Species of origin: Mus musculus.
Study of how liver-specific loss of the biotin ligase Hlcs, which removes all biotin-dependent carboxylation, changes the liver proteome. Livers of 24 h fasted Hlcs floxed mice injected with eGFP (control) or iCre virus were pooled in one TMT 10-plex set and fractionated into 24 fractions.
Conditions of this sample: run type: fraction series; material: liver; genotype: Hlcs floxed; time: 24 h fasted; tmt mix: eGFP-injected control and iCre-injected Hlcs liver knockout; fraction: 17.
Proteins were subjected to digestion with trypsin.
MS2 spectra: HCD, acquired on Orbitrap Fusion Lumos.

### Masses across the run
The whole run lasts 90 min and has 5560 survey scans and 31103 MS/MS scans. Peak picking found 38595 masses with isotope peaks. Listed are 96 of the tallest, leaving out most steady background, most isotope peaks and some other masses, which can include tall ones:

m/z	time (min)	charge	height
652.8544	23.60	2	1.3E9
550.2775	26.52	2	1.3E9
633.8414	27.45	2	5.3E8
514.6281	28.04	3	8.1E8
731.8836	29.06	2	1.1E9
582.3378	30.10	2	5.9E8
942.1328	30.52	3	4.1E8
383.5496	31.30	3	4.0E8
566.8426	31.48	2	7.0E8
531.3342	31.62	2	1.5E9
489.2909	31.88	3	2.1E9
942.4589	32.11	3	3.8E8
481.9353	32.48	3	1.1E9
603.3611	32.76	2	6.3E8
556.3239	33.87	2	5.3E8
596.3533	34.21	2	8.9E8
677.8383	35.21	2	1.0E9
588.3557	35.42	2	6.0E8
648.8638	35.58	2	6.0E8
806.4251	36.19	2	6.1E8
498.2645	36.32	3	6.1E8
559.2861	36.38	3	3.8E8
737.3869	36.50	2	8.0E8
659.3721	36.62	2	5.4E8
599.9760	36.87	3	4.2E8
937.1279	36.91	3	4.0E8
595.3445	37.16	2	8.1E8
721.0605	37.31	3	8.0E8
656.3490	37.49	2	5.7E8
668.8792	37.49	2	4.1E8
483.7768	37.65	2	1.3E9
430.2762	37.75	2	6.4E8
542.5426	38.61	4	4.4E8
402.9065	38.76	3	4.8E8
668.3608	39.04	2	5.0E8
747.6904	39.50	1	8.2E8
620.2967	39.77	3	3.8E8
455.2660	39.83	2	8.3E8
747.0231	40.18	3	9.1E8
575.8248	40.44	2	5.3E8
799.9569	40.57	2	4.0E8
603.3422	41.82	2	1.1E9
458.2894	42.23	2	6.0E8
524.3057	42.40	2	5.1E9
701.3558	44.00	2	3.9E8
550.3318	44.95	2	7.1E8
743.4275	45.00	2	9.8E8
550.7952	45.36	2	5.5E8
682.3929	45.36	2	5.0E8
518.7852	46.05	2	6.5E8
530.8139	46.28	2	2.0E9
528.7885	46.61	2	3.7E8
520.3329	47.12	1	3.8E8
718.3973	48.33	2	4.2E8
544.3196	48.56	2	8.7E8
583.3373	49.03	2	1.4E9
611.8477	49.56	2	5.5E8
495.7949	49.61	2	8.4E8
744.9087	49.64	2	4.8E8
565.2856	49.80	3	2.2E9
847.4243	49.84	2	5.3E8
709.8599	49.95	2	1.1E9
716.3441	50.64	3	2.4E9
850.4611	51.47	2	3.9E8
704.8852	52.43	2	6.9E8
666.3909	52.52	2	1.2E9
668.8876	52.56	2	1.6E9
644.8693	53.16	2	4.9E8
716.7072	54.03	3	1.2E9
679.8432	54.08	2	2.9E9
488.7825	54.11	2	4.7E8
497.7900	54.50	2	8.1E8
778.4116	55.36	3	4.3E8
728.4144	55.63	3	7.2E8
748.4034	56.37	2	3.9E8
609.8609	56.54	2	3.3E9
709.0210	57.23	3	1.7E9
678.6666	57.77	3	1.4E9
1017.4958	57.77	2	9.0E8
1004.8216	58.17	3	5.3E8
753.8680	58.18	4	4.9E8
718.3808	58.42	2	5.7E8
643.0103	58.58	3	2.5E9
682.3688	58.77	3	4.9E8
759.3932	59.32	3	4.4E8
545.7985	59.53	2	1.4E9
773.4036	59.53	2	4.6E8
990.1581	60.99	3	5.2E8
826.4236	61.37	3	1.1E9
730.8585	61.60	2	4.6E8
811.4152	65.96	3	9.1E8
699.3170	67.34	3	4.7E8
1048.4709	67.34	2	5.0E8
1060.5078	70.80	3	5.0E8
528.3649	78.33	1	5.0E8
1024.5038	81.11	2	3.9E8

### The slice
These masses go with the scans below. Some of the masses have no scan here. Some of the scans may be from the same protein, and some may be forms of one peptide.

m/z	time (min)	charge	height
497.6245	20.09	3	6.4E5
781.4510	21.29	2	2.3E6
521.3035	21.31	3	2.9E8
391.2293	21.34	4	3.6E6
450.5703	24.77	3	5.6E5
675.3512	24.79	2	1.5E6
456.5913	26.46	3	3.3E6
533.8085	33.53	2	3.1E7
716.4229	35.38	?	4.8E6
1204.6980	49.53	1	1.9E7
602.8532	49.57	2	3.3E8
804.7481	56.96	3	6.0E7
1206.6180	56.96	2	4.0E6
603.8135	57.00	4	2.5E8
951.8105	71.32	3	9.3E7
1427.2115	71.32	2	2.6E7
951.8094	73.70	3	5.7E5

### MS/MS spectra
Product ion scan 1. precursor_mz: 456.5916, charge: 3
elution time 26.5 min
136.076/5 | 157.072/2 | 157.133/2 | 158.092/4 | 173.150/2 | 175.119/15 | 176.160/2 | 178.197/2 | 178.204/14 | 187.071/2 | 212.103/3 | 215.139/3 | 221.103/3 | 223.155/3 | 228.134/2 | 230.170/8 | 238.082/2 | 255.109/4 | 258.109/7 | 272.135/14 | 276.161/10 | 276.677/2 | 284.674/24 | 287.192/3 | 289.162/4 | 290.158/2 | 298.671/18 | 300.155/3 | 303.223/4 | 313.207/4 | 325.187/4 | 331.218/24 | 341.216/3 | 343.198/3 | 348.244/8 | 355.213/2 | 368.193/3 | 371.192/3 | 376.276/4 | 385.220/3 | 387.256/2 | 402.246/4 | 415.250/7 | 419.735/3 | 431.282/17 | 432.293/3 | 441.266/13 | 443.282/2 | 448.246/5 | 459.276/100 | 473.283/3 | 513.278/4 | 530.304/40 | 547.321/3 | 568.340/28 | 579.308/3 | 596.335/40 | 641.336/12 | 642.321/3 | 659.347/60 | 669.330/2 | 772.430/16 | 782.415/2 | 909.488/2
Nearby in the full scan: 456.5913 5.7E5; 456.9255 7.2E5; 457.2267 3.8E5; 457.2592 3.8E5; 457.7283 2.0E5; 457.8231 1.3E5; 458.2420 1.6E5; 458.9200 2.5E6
Best hit: [TMT6plex]-TQHIEGAINR
Conf.: high
Other candidates: none close
From: Sarcosine dehydrogenase, mitochondrial (Sardh, Q99LB7)
Peak identities: 158.092 [y1-NH3], 175.119 [y1], 187.071 [int EG], 228.134 [int IN], 230.170 [whole tag], 258.109 [int EGA], 272.135 [y2-NH3], 289.162 [y2], 290.158 [b3-NH3^2+], 298.671 [b3^2+], 300.155 [int IEG], 303.223 [a1], 331.218 [b1], 355.213 [b4^2+], 371.192 [int IEGA], 385.220 [y3-NH3], 402.246 [y3], 419.735 [b5^2+], 431.282 [a2], 441.266 [b2-H2O], 448.246 [b6^2+], 459.276 [b2], 473.283 [y4], 513.278 [y5-NH3], 530.304 [y5], 568.340 [a3], 579.308 [b3-NH3], 596.335 [b3], 641.336 [y6-H2O], 642.321 [y6-NH3], 659.347 [y6], 772.430 [y7], 909.488 [y8]

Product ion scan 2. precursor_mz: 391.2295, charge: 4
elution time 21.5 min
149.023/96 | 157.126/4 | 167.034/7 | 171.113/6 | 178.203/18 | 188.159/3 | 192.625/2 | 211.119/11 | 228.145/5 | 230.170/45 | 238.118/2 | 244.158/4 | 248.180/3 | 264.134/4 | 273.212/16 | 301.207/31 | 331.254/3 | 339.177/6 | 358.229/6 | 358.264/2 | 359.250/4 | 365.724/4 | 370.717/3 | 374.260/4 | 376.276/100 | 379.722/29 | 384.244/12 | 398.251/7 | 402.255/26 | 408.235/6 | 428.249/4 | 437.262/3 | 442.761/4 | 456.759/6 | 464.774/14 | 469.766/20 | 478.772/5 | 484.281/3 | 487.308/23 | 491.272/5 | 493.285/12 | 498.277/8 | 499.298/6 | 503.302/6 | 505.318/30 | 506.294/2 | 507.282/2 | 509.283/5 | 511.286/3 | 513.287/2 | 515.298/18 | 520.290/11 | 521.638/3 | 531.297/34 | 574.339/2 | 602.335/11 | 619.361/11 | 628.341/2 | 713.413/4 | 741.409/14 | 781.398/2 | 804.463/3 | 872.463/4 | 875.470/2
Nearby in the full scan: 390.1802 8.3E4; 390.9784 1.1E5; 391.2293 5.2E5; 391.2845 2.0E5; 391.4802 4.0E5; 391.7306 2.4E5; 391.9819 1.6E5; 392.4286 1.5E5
Best hit: [TMT6plex]-ATEARPTTEK[TMT6plex]
Conf.: high
Other candidates: none close
From: Sarcosine dehydrogenase, mitochondrial (Sardh, Q99LB7)
Peak identities: 228.145 [int AR], 230.170 [whole tag], 244.158 [y2-H2O^2+], 273.212 [a1], 301.207 [b1], 358.264 [y1-H2O], 359.250 [y1-NH3], 370.717 [b5-H2O^2+], 374.260 [a2], 376.276 [y1], 379.722 [b5^2+], 384.244 [b2-H2O], 402.255 [b2], 428.249 [b6^2+], 469.766 [b7-H2O^2+], 478.772 [b7^2+], 487.308 [y2-H2O], 503.302 [a3], 505.318 [y2], 513.287 [b3-H2O], 520.290 [b8-H2O^2+], 531.297 [b3], 574.339 [a4], 602.335 [b4], 741.409 [b5-NH3], 804.463 [y5]

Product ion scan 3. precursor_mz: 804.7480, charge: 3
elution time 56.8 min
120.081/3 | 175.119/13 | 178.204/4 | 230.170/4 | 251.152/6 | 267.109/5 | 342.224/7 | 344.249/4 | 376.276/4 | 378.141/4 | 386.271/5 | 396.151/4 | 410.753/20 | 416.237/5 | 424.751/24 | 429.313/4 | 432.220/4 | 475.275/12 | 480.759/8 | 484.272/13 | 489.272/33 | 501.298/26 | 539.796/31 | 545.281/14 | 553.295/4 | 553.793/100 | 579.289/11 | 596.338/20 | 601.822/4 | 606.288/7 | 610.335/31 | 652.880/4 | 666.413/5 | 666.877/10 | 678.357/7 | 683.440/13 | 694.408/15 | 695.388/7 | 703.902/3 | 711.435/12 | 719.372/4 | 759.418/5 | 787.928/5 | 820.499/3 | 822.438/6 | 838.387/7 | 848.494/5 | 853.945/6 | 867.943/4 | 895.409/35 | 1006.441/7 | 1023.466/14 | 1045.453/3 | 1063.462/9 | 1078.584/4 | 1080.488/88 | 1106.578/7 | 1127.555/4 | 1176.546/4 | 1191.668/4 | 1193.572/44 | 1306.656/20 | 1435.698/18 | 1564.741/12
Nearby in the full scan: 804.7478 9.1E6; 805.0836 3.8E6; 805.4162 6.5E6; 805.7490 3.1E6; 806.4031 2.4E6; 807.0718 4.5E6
Best hit: [TMT6plex]-RDPLHEELLGQGC[Carbamidomethyl]VFQER
Conf.: high
Other candidates: none close
From: Sarcosine dehydrogenase, mitochondrial (Sardh, Q99LB7)
Peak identities: 120.081 [Imm-F], 175.119 [y1], 230.170 [whole tag], 251.152 [b2^2+], 267.109 [int HE], 378.141 [int HEE-H2O], 386.271 [b1], 396.151 [int HEE], 416.237 [b5-NH3^2+], 424.751 [b5^2+], 432.220 [y3], 480.759 [b6-NH3^2+], 484.272 [b2-NH3], 489.272 [b6^2+], 501.298 [b2], 545.281 [b7-NH3^2+], 553.793 [b7^2+], 579.289 [y4], 601.822 [b8-NH3^2+], 606.288 [int PLHEE], 610.335 [b8^2+], 666.877 [b9^2+], 678.357 [y5], 683.440 [a4], 694.408 [b4-NH3], 695.388 [b10^2+], 711.435 [b4], 719.372 [int PLHEEL], 759.418 [b11^2+], 787.928 [b12^2+], 820.499 [a5], 838.387 [y6], 848.494 [b5], 867.943 [b13^2+], 895.409 [y7], 1006.441 [y8-NH3], 1023.466 [y8], 1063.462 [y9-NH3], 1078.584 [a7], 1080.488 [y9], 1106.578 [b7], 1176.546 [y10-NH3], 1193.572 [y10], 1306.656 [y11], 1435.698 [y12], 1564.741 [y13]

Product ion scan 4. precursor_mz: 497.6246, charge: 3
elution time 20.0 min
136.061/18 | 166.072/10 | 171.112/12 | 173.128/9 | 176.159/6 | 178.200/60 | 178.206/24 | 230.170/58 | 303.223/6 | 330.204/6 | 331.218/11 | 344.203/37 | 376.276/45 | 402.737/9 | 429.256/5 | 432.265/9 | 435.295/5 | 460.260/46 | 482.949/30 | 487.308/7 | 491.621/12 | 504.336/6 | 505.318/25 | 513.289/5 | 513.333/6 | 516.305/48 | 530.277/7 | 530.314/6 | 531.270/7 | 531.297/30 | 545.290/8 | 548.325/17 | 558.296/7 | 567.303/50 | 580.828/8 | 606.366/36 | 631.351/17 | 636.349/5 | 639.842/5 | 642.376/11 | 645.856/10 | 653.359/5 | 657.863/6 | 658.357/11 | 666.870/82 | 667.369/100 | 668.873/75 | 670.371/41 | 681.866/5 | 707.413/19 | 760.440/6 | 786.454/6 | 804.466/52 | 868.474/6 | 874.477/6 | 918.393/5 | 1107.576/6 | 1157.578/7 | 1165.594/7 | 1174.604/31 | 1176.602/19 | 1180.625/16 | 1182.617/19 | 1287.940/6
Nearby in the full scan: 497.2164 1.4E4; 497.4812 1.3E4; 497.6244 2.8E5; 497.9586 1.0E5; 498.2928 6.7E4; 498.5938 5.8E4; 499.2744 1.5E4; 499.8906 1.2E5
Compared with scan 2, this peptide measures about 71.04 Da lighter. Shared peaks include scan 2's y1, y2 and y5. Shifted by that mass, divided by the ion's charge: that scan's b2 to 331.218 (b1 here), b3 to 460.260 (b2 here), b4 to 531.297 (b3 here), b5^2+ to 344.203 (b4^2+ here).
Best hit: [TMT6plex]-TEARPTTEK[TMT6plex]
Conf.: high
Other candidates: none close
From: Sarcosine dehydrogenase, mitochondrial (Sardh, Q99LB7)
Peak identities: 230.170 [whole tag], 303.223 [a1], 331.218 [b1], 344.203 [b4^2+], 376.276 [y1], 402.737 [y5^2+], 432.265 [a2], 460.260 [b2], 487.308 [y2-H2O], 491.621 [parent-H2O^3+], 505.318 [y2], 513.289 [b3-H2O], 516.305 [y7^2+], 531.297 [b3], 558.296 [b8^2+], 580.828 [y8^2+], 606.366 [y3], 670.371 [b4-NH3], 707.413 [y4], 786.454 [y5-H2O], 804.466 [y5], 868.474 [b6-NH3]

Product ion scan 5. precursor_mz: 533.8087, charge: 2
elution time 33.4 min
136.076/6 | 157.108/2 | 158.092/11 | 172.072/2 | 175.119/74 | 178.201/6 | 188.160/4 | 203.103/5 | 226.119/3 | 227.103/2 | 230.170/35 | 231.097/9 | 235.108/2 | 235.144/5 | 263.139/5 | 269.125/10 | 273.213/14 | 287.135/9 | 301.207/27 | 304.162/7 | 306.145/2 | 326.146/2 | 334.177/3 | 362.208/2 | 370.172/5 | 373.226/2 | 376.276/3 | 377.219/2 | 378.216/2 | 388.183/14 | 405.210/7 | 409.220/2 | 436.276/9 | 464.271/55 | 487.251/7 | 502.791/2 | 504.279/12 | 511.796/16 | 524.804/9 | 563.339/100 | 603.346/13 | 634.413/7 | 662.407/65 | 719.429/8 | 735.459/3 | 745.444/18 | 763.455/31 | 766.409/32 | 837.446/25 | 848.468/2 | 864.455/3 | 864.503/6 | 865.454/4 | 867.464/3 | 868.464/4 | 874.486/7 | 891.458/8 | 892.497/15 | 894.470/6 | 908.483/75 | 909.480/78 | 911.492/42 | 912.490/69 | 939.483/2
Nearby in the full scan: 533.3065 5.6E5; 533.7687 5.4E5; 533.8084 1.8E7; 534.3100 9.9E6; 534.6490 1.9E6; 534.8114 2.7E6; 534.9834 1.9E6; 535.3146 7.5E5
Best hit: [TMT6plex]-AYVVTER
Conf.: high
Other candidates: none close
From: Sarcosine dehydrogenase, mitochondrial (Sardh, Q99LB7)
Peak identities: 136.076 [Imm-Y], 157.108 [y1-H2O], 158.092 [y1-NH3], 175.119 [y1], 203.103 [int TE-CO], 230.170 [whole tag], 231.097 [int TE], 235.144 [int YV-CO], 263.139 [int YV], 273.213 [a1], 287.135 [y2-NH3], 301.207 [b1], 304.162 [y2], 362.208 [int YVV], 388.183 [y3-NH3], 405.210 [y3], 436.276 [a2], 464.271 [b2], 487.251 [y4-NH3], 504.279 [y4], 524.804 [parent-H2O^2+], 563.339 [b3], 603.346 [y5], 634.413 [a4], 662.407 [b4], 735.459 [a5], 745.444 [b5-H2O], 763.455 [b5], 766.409 [y6], 864.503 [a6], 874.486 [b6-H2O], 892.497 [b6]

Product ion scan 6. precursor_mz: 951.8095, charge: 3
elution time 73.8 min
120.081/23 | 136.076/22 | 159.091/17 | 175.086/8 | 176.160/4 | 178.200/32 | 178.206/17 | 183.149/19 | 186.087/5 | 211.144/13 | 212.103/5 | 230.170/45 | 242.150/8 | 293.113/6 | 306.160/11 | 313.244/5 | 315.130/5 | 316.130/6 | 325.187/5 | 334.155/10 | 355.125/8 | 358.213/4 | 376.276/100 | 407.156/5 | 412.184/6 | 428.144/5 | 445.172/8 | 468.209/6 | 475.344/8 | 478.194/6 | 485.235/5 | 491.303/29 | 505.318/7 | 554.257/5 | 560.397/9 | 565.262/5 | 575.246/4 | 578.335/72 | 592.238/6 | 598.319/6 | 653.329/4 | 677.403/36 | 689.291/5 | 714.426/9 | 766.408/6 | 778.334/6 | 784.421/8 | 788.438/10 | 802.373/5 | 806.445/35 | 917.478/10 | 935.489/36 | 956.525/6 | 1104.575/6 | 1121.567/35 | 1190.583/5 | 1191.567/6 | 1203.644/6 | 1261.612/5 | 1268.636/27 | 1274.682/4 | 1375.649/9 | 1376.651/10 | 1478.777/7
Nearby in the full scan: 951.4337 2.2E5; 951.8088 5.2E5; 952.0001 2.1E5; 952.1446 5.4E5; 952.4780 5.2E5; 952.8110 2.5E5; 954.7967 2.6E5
Best hit: LQGDALSVGGYEANPIFWEEVSDK[TMT6plex]
Conf.: high
Other candidates: none close
From: Sarcosine dehydrogenase, mitochondrial (Sardh, Q99LB7)
Peak identities: 120.081 [Imm-F], 136.076 [Imm-Y], 159.091 [Imm-W], 183.149 [int PI-CO], 186.087 [int QG], 211.144 [int PI], 212.103 [int NP], 230.170 [whole tag], 242.150 [b2], 293.113 [int YE], 306.160 [int FW-CO], 315.130 [int EAN], 316.130 [int WE], 325.187 [int NPI], 334.155 [int FW], 358.213 [int PIF], 376.276 [y1], 407.156 [int GGYE], 412.184 [int EANP], 445.172 [int WEE], 468.209 [b5-NH3], 478.194 [int YEAN], 485.235 [b5], 491.303 [y2], 578.335 [y3], 592.238 [int FWEE], 598.319 [b6], 677.403 [y4], 766.408 [b8-H2O], 784.421 [b8], 788.438 [y5-H2O], 802.373 [int PIFWEE], 806.445 [y5], 917.478 [y6-H2O], 935.489 [y6], 1121.567 [y7], 1261.612 [b13], 1268.636 [y8], 1375.649 [b14], 1376.651 [b14 iso1], 1478.777 [y10]

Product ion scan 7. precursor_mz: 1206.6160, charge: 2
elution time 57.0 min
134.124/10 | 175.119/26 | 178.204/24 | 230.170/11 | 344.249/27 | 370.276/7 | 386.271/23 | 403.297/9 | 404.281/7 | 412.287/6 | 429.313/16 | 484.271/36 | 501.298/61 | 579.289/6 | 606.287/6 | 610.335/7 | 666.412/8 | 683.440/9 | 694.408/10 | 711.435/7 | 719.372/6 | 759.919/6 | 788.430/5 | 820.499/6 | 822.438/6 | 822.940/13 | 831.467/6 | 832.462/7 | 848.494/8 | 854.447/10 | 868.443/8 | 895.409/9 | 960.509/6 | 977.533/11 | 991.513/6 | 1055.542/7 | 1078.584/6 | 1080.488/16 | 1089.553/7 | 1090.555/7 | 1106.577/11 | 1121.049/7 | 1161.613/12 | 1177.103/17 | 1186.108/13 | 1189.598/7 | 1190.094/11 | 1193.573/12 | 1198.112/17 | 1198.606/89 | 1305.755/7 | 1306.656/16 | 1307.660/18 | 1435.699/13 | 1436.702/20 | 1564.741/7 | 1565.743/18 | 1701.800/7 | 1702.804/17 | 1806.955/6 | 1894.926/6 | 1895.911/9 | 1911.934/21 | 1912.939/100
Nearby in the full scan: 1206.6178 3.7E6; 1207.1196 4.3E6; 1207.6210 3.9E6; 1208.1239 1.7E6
The same neutral mass as scan 3, at another charge and at about the same time. Shared peaks include scan 3's y1, y4, y7, y9, y10, y11, y12 and y13.
Best hit: [TMT6plex]-RDPLHEELLGQGC[Carbamidomethyl]VFQER
Conf.: high
Other candidates: none close
From: Sarcosine dehydrogenase, mitochondrial (Sardh, Q99LB7)
Peak identities: 175.119 [y1], 230.170 [whole tag], 386.271 [b1], 484.271 [b2-NH3], 501.298 [b2], 579.289 [y4], 606.287 [int PLHEE], 683.440 [a4], 694.408 [b4-NH3], 711.435 [b4], 719.372 [int PLHEEL], 820.499 [a5], 831.467 [b5-NH3], 848.494 [b5], 895.409 [y7], 960.509 [b6-NH3], 977.533 [b6], 1078.584 [a7], 1080.488 [y9], 1089.553 [b7-NH3], 1090.555 [b7-NH3 iso1], 1106.577 [b7], 1193.573 [y10], 1198.112 [parent-NH3^2+], 1306.656 [y11], 1307.660 [y11 iso1], 1435.699 [y12], 1436.702 [y12 iso1], 1564.741 [y13], 1701.800 [y14], 1894.926 [y16-NH3], 1911.934 [y16]

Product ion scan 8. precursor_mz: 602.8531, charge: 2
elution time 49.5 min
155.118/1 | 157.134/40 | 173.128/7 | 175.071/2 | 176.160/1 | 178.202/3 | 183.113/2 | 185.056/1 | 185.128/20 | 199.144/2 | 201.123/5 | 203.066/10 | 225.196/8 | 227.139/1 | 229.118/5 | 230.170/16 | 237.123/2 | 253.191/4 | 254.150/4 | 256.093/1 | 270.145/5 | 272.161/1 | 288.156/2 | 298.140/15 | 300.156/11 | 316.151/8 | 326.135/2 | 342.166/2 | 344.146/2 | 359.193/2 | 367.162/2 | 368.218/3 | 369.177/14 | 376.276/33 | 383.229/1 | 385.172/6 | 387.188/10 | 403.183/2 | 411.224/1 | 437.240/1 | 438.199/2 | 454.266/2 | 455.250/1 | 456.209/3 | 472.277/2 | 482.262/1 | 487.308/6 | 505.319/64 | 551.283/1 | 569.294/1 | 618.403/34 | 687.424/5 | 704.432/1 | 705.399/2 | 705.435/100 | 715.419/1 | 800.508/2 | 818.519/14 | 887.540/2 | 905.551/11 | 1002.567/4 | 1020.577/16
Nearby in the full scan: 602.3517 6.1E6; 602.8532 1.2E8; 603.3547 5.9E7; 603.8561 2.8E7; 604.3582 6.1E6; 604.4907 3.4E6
Best hit: AIDSLSIEK[TMT6plex]
Conf.: high
Other candidates: none close
From: Sarcosine dehydrogenase, mitochondrial (Sardh, Q99LB7)
Peak identities: 157.134 [a2], 173.128 [int SL-CO], 175.071 [int DS-CO], 183.113 [int SL-H2O], 185.056 [int DS-H2O], 185.128 [b2], 201.123 [int SL], 203.066 [int DS], 229.118 [int ID], 230.170 [whole tag], 270.145 [int SLS-H2O], 272.161 [a3], 288.156 [int SLS], 298.140 [int IDS-H2O], 300.156 [b3], 316.151 [int IDS], 359.193 [a4], 369.177 [b4-H2O], 376.276 [y1], 387.188 [b4], 403.183 [int DSLS], 482.262 [b5-H2O], 487.308 [y2-H2O], 505.319 [y2], 569.294 [b6-H2O], 618.403 [y3], 687.424 [y4-H2O], 705.435 [y4], 800.508 [y5-H2O], 818.519 [y5], 887.540 [y6-H2O], 905.551 [y6], 1002.567 [y7-H2O], 1020.577 [y7]

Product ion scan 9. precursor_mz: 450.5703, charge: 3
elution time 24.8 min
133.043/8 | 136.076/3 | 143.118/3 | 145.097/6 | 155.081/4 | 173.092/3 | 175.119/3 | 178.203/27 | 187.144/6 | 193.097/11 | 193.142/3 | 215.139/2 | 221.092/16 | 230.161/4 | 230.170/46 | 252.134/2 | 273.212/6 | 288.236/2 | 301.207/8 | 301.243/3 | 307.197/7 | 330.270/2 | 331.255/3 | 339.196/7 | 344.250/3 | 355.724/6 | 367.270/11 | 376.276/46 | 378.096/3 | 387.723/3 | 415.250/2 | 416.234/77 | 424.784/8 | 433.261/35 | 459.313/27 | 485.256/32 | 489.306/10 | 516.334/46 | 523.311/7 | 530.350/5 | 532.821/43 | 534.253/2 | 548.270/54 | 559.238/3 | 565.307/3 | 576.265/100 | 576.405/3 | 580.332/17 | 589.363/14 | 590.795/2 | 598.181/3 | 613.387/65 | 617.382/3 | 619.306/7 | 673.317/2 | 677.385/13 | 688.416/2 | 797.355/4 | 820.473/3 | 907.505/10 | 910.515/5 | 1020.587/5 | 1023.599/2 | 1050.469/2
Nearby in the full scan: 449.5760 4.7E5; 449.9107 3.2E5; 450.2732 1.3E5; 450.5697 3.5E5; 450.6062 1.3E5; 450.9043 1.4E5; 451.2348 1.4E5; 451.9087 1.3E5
Best hit: [TMT6plex]-ADC[Carbamidomethyl]PPGM[Oxidation]K[TMT6plex]
Conf.: high
Other candidates: none close
From: Alpha-protein kinase 1 (Alpk1, Q9CXB8) (or a close relative)
Peak identities: 133.043 [Imm-C(cam)], 230.170 [whole tag], 252.134 [int PPG], 273.212 [a1], 301.207 [b1], 307.197 [y4-CH4SO^2+], 339.196 [y4^2+], 355.724 [y5-CH4SO^2+], 376.276 [y1], 387.723 [y5^2+], 416.234 [b2], 459.313 [y2-CH4SO], 516.334 [y3-CH4SO], 523.311 [y2], 548.270 [a3], 576.265 [b3], 580.332 [y3], 613.387 [y4-CH4SO], 673.317 [b4], 677.385 [y4]

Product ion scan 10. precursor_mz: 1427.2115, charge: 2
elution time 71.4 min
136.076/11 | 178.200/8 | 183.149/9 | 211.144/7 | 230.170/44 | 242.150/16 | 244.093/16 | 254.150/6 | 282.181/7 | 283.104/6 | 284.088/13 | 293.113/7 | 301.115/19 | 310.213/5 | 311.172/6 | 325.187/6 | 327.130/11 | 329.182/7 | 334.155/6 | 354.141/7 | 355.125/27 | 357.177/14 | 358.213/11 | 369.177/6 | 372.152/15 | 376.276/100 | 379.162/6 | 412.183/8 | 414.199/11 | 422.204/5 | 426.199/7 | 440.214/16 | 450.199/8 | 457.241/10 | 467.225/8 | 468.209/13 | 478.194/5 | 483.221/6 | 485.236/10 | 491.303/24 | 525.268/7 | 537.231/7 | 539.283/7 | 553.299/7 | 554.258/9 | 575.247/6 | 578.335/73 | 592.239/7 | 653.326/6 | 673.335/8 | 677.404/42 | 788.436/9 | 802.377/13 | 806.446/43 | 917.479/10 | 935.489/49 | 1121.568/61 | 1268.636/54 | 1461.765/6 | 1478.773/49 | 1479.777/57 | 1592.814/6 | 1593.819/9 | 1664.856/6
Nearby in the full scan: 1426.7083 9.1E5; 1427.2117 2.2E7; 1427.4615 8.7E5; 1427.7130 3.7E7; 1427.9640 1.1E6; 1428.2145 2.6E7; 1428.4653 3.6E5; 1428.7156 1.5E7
The same neutral mass as scan 6, in a different charge state, but 2 min earlier. Shared peaks include scan 6's y2, y3, y4, y5, y6, y7, y8 and y10.
Best hit: LQGDALSVGGYEANPIFWEEVSDK[TMT6plex]
Conf.: high
Other candidates: none close
From: Sarcosine dehydrogenase, mitochondrial (Sardh, Q99LB7)
Peak identities: 136.076 [Imm-Y], 183.149 [int PI-CO], 211.144 [int PI], 230.170 [whole tag], 242.150 [b2], 244.093 [int GDA], 293.113 [int YE], 301.115 [int QGD], 325.187 [int NPI], 334.155 [int FW], 357.177 [int GDAL], 358.213 [int PIF], 372.152 [int QGDA], 376.276 [y1], 412.183 [int EANP], 414.199 [b4], 457.241 [a5], 467.225 [b5-H2O], 468.209 [b5-NH3], 478.194 [int YEAN], 485.236 [b5], 491.303 [y2], 578.335 [y3], 592.239 [int FWEE], 673.335 [int PIFWE], 677.404 [y4], 788.436 [y5-H2O], 802.377 [int PIFWEE], 806.446 [y5], 917.479 [y6-H2O], 935.489 [y6], 1121.568 [y7], 1268.636 [y8], 1478.773 [y10], 1479.777 [y10 iso1], 1592.814 [y11], 1593.819 [y11 iso1]

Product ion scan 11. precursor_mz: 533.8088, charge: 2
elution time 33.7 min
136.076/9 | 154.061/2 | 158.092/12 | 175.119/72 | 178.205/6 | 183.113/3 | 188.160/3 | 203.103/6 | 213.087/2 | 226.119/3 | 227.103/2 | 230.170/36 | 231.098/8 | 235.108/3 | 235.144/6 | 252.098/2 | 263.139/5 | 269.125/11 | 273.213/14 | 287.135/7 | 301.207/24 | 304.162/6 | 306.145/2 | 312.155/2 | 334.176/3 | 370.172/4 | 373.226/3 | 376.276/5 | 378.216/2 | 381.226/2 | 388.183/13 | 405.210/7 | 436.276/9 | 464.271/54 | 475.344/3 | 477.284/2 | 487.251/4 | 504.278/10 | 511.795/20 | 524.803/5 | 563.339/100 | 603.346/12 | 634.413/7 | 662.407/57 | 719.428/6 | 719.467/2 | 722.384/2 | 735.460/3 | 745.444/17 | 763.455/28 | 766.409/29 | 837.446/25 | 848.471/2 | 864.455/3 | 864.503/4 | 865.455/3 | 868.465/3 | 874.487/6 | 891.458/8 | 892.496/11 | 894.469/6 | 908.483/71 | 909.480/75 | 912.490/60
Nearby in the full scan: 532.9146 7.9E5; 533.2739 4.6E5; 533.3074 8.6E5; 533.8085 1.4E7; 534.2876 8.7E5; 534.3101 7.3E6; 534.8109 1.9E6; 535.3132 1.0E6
The same precursor as scan 5 and at about the same time. Shared peaks include that scan's b5, b6, y1, y2, y3, y4, y5 and y6.
Best hit: [TMT6plex]-AYVVTER
Conf.: high
Other candidates: none close
From: Sarcosine dehydrogenase, mitochondrial (Sardh, Q99LB7)
Peak identities: 136.076 [Imm-Y], 158.092 [y1-NH3], 175.119 [y1], 203.103 [int TE-CO], 213.087 [int TE-H2O], 230.170 [whole tag], 231.098 [int TE], 235.144 [int YV-CO], 263.139 [int YV], 273.213 [a1], 287.135 [y2-NH3], 301.207 [b1], 304.162 [y2], 388.183 [y3-NH3], 405.210 [y3], 436.276 [a2], 464.271 [b2], 487.251 [y4-NH3], 504.278 [y4], 524.803 [parent-H2O^2+], 563.339 [b3], 603.346 [y5], 634.413 [a4], 662.407 [b4], 735.460 [a5], 745.444 [b5-H2O], 763.455 [b5], 766.409 [y6], 864.503 [a6], 874.487 [b6-H2O], 892.496 [b6]

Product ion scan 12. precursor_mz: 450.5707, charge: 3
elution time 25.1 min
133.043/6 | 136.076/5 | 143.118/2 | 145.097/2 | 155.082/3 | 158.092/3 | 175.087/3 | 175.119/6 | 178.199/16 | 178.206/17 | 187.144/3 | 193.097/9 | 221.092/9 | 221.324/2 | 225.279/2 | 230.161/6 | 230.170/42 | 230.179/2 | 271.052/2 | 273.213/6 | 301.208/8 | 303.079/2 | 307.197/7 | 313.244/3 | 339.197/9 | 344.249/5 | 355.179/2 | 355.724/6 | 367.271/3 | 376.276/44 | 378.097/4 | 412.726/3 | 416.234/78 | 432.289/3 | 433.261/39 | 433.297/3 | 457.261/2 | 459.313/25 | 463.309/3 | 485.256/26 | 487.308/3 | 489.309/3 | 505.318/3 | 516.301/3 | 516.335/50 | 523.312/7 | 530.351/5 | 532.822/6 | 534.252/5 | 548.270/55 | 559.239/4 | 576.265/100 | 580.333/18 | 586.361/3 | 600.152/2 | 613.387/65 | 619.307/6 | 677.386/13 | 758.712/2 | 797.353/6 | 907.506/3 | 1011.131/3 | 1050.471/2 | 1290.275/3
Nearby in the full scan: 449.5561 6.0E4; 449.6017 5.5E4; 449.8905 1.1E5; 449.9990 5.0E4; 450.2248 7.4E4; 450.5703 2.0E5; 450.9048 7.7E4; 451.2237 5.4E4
Same precursor as scan 9 and at about the same time. Shared peaks include that scan's b1, b2, b3, y1, y2, y3, y4 and y4^2+.
Best hit: [TMT6plex]-ADC[Carbamidomethyl]PPGM[Oxidation]K[TMT6plex]
Conf.: high
Other candidates: none close
From: Alpha-protein kinase 1 (Alpk1, Q9CXB8) (or a close relative)
Peak identities: 133.043 [Imm-C(cam)], 155.082 [int PG], 230.170 [whole tag], 273.213 [a1], 301.208 [b1], 307.197 [y4-CH4SO^2+], 339.197 [y4^2+], 376.276 [y1], 416.234 [b2], 459.313 [y2-CH4SO], 516.335 [y3-CH4SO], 523.312 [y2], 548.270 [a3], 576.265 [b3], 580.333 [y3], 613.387 [y4-CH4SO], 677.386 [y4]

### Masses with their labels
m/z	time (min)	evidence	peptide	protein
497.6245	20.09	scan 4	[TMT6plex]-TEARPTTEK[TMT6plex]	Sardh
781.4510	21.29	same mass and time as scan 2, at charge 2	[TMT6plex]-ATEARPTTEK[TMT6plex]	Sardh
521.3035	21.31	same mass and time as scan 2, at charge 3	[TMT6plex]-ATEARPTTEK[TMT6plex]	Sardh
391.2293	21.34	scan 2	[TMT6plex]-ATEARPTTEK[TMT6plex]	Sardh
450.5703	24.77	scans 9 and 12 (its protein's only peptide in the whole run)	[TMT6plex]-ADC[Carbamidomethyl]PPGM[Oxidation]K[TMT6plex]	Alpk1 (or a close relative) (rests on one peptide)
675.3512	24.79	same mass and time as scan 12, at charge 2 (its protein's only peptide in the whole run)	[TMT6plex]-ADC[Carbamidomethyl]PPGM[Oxidation]K[TMT6plex]	Alpk1 (or a close relative) (rests on one peptide)
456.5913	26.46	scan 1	[TMT6plex]-TQHIEGAINR	Sardh
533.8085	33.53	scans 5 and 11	[TMT6plex]-AYVVTER	Sardh
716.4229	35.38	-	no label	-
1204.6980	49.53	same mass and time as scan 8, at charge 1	AIDSLSIEK[TMT6plex]	Sardh
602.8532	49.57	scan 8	AIDSLSIEK[TMT6plex]	Sardh
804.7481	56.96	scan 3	[TMT6plex]-RDPLHEELLGQGC[Carbamidomethyl]VFQER	Sardh
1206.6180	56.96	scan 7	[TMT6plex]-RDPLHEELLGQGC[Carbamidomethyl]VFQER	Sardh
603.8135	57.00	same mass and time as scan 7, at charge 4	[TMT6plex]-RDPLHEELLGQGC[Carbamidomethyl]VFQER	Sardh
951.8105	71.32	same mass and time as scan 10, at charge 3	LQGDALSVGGYEANPIFWEEVSDK[TMT6plex]	Sardh
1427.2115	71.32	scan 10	LQGDALSVGGYEANPIFWEEVSDK[TMT6plex]	Sardh
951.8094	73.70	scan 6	LQGDALSVGGYEANPIFWEEVSDK[TMT6plex]	Sardh

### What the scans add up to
- Scans 1, 2, 3, 4, 5, 6, 7, 8, 10 and 11: 7 peptides of Sarcosine dehydrogenase, mitochondrial (Sardh, Q99LB7). These scans cover residues 29-38, 295-301, 322-345, 359-368, 486-503 and 768-776 of its 919 residues.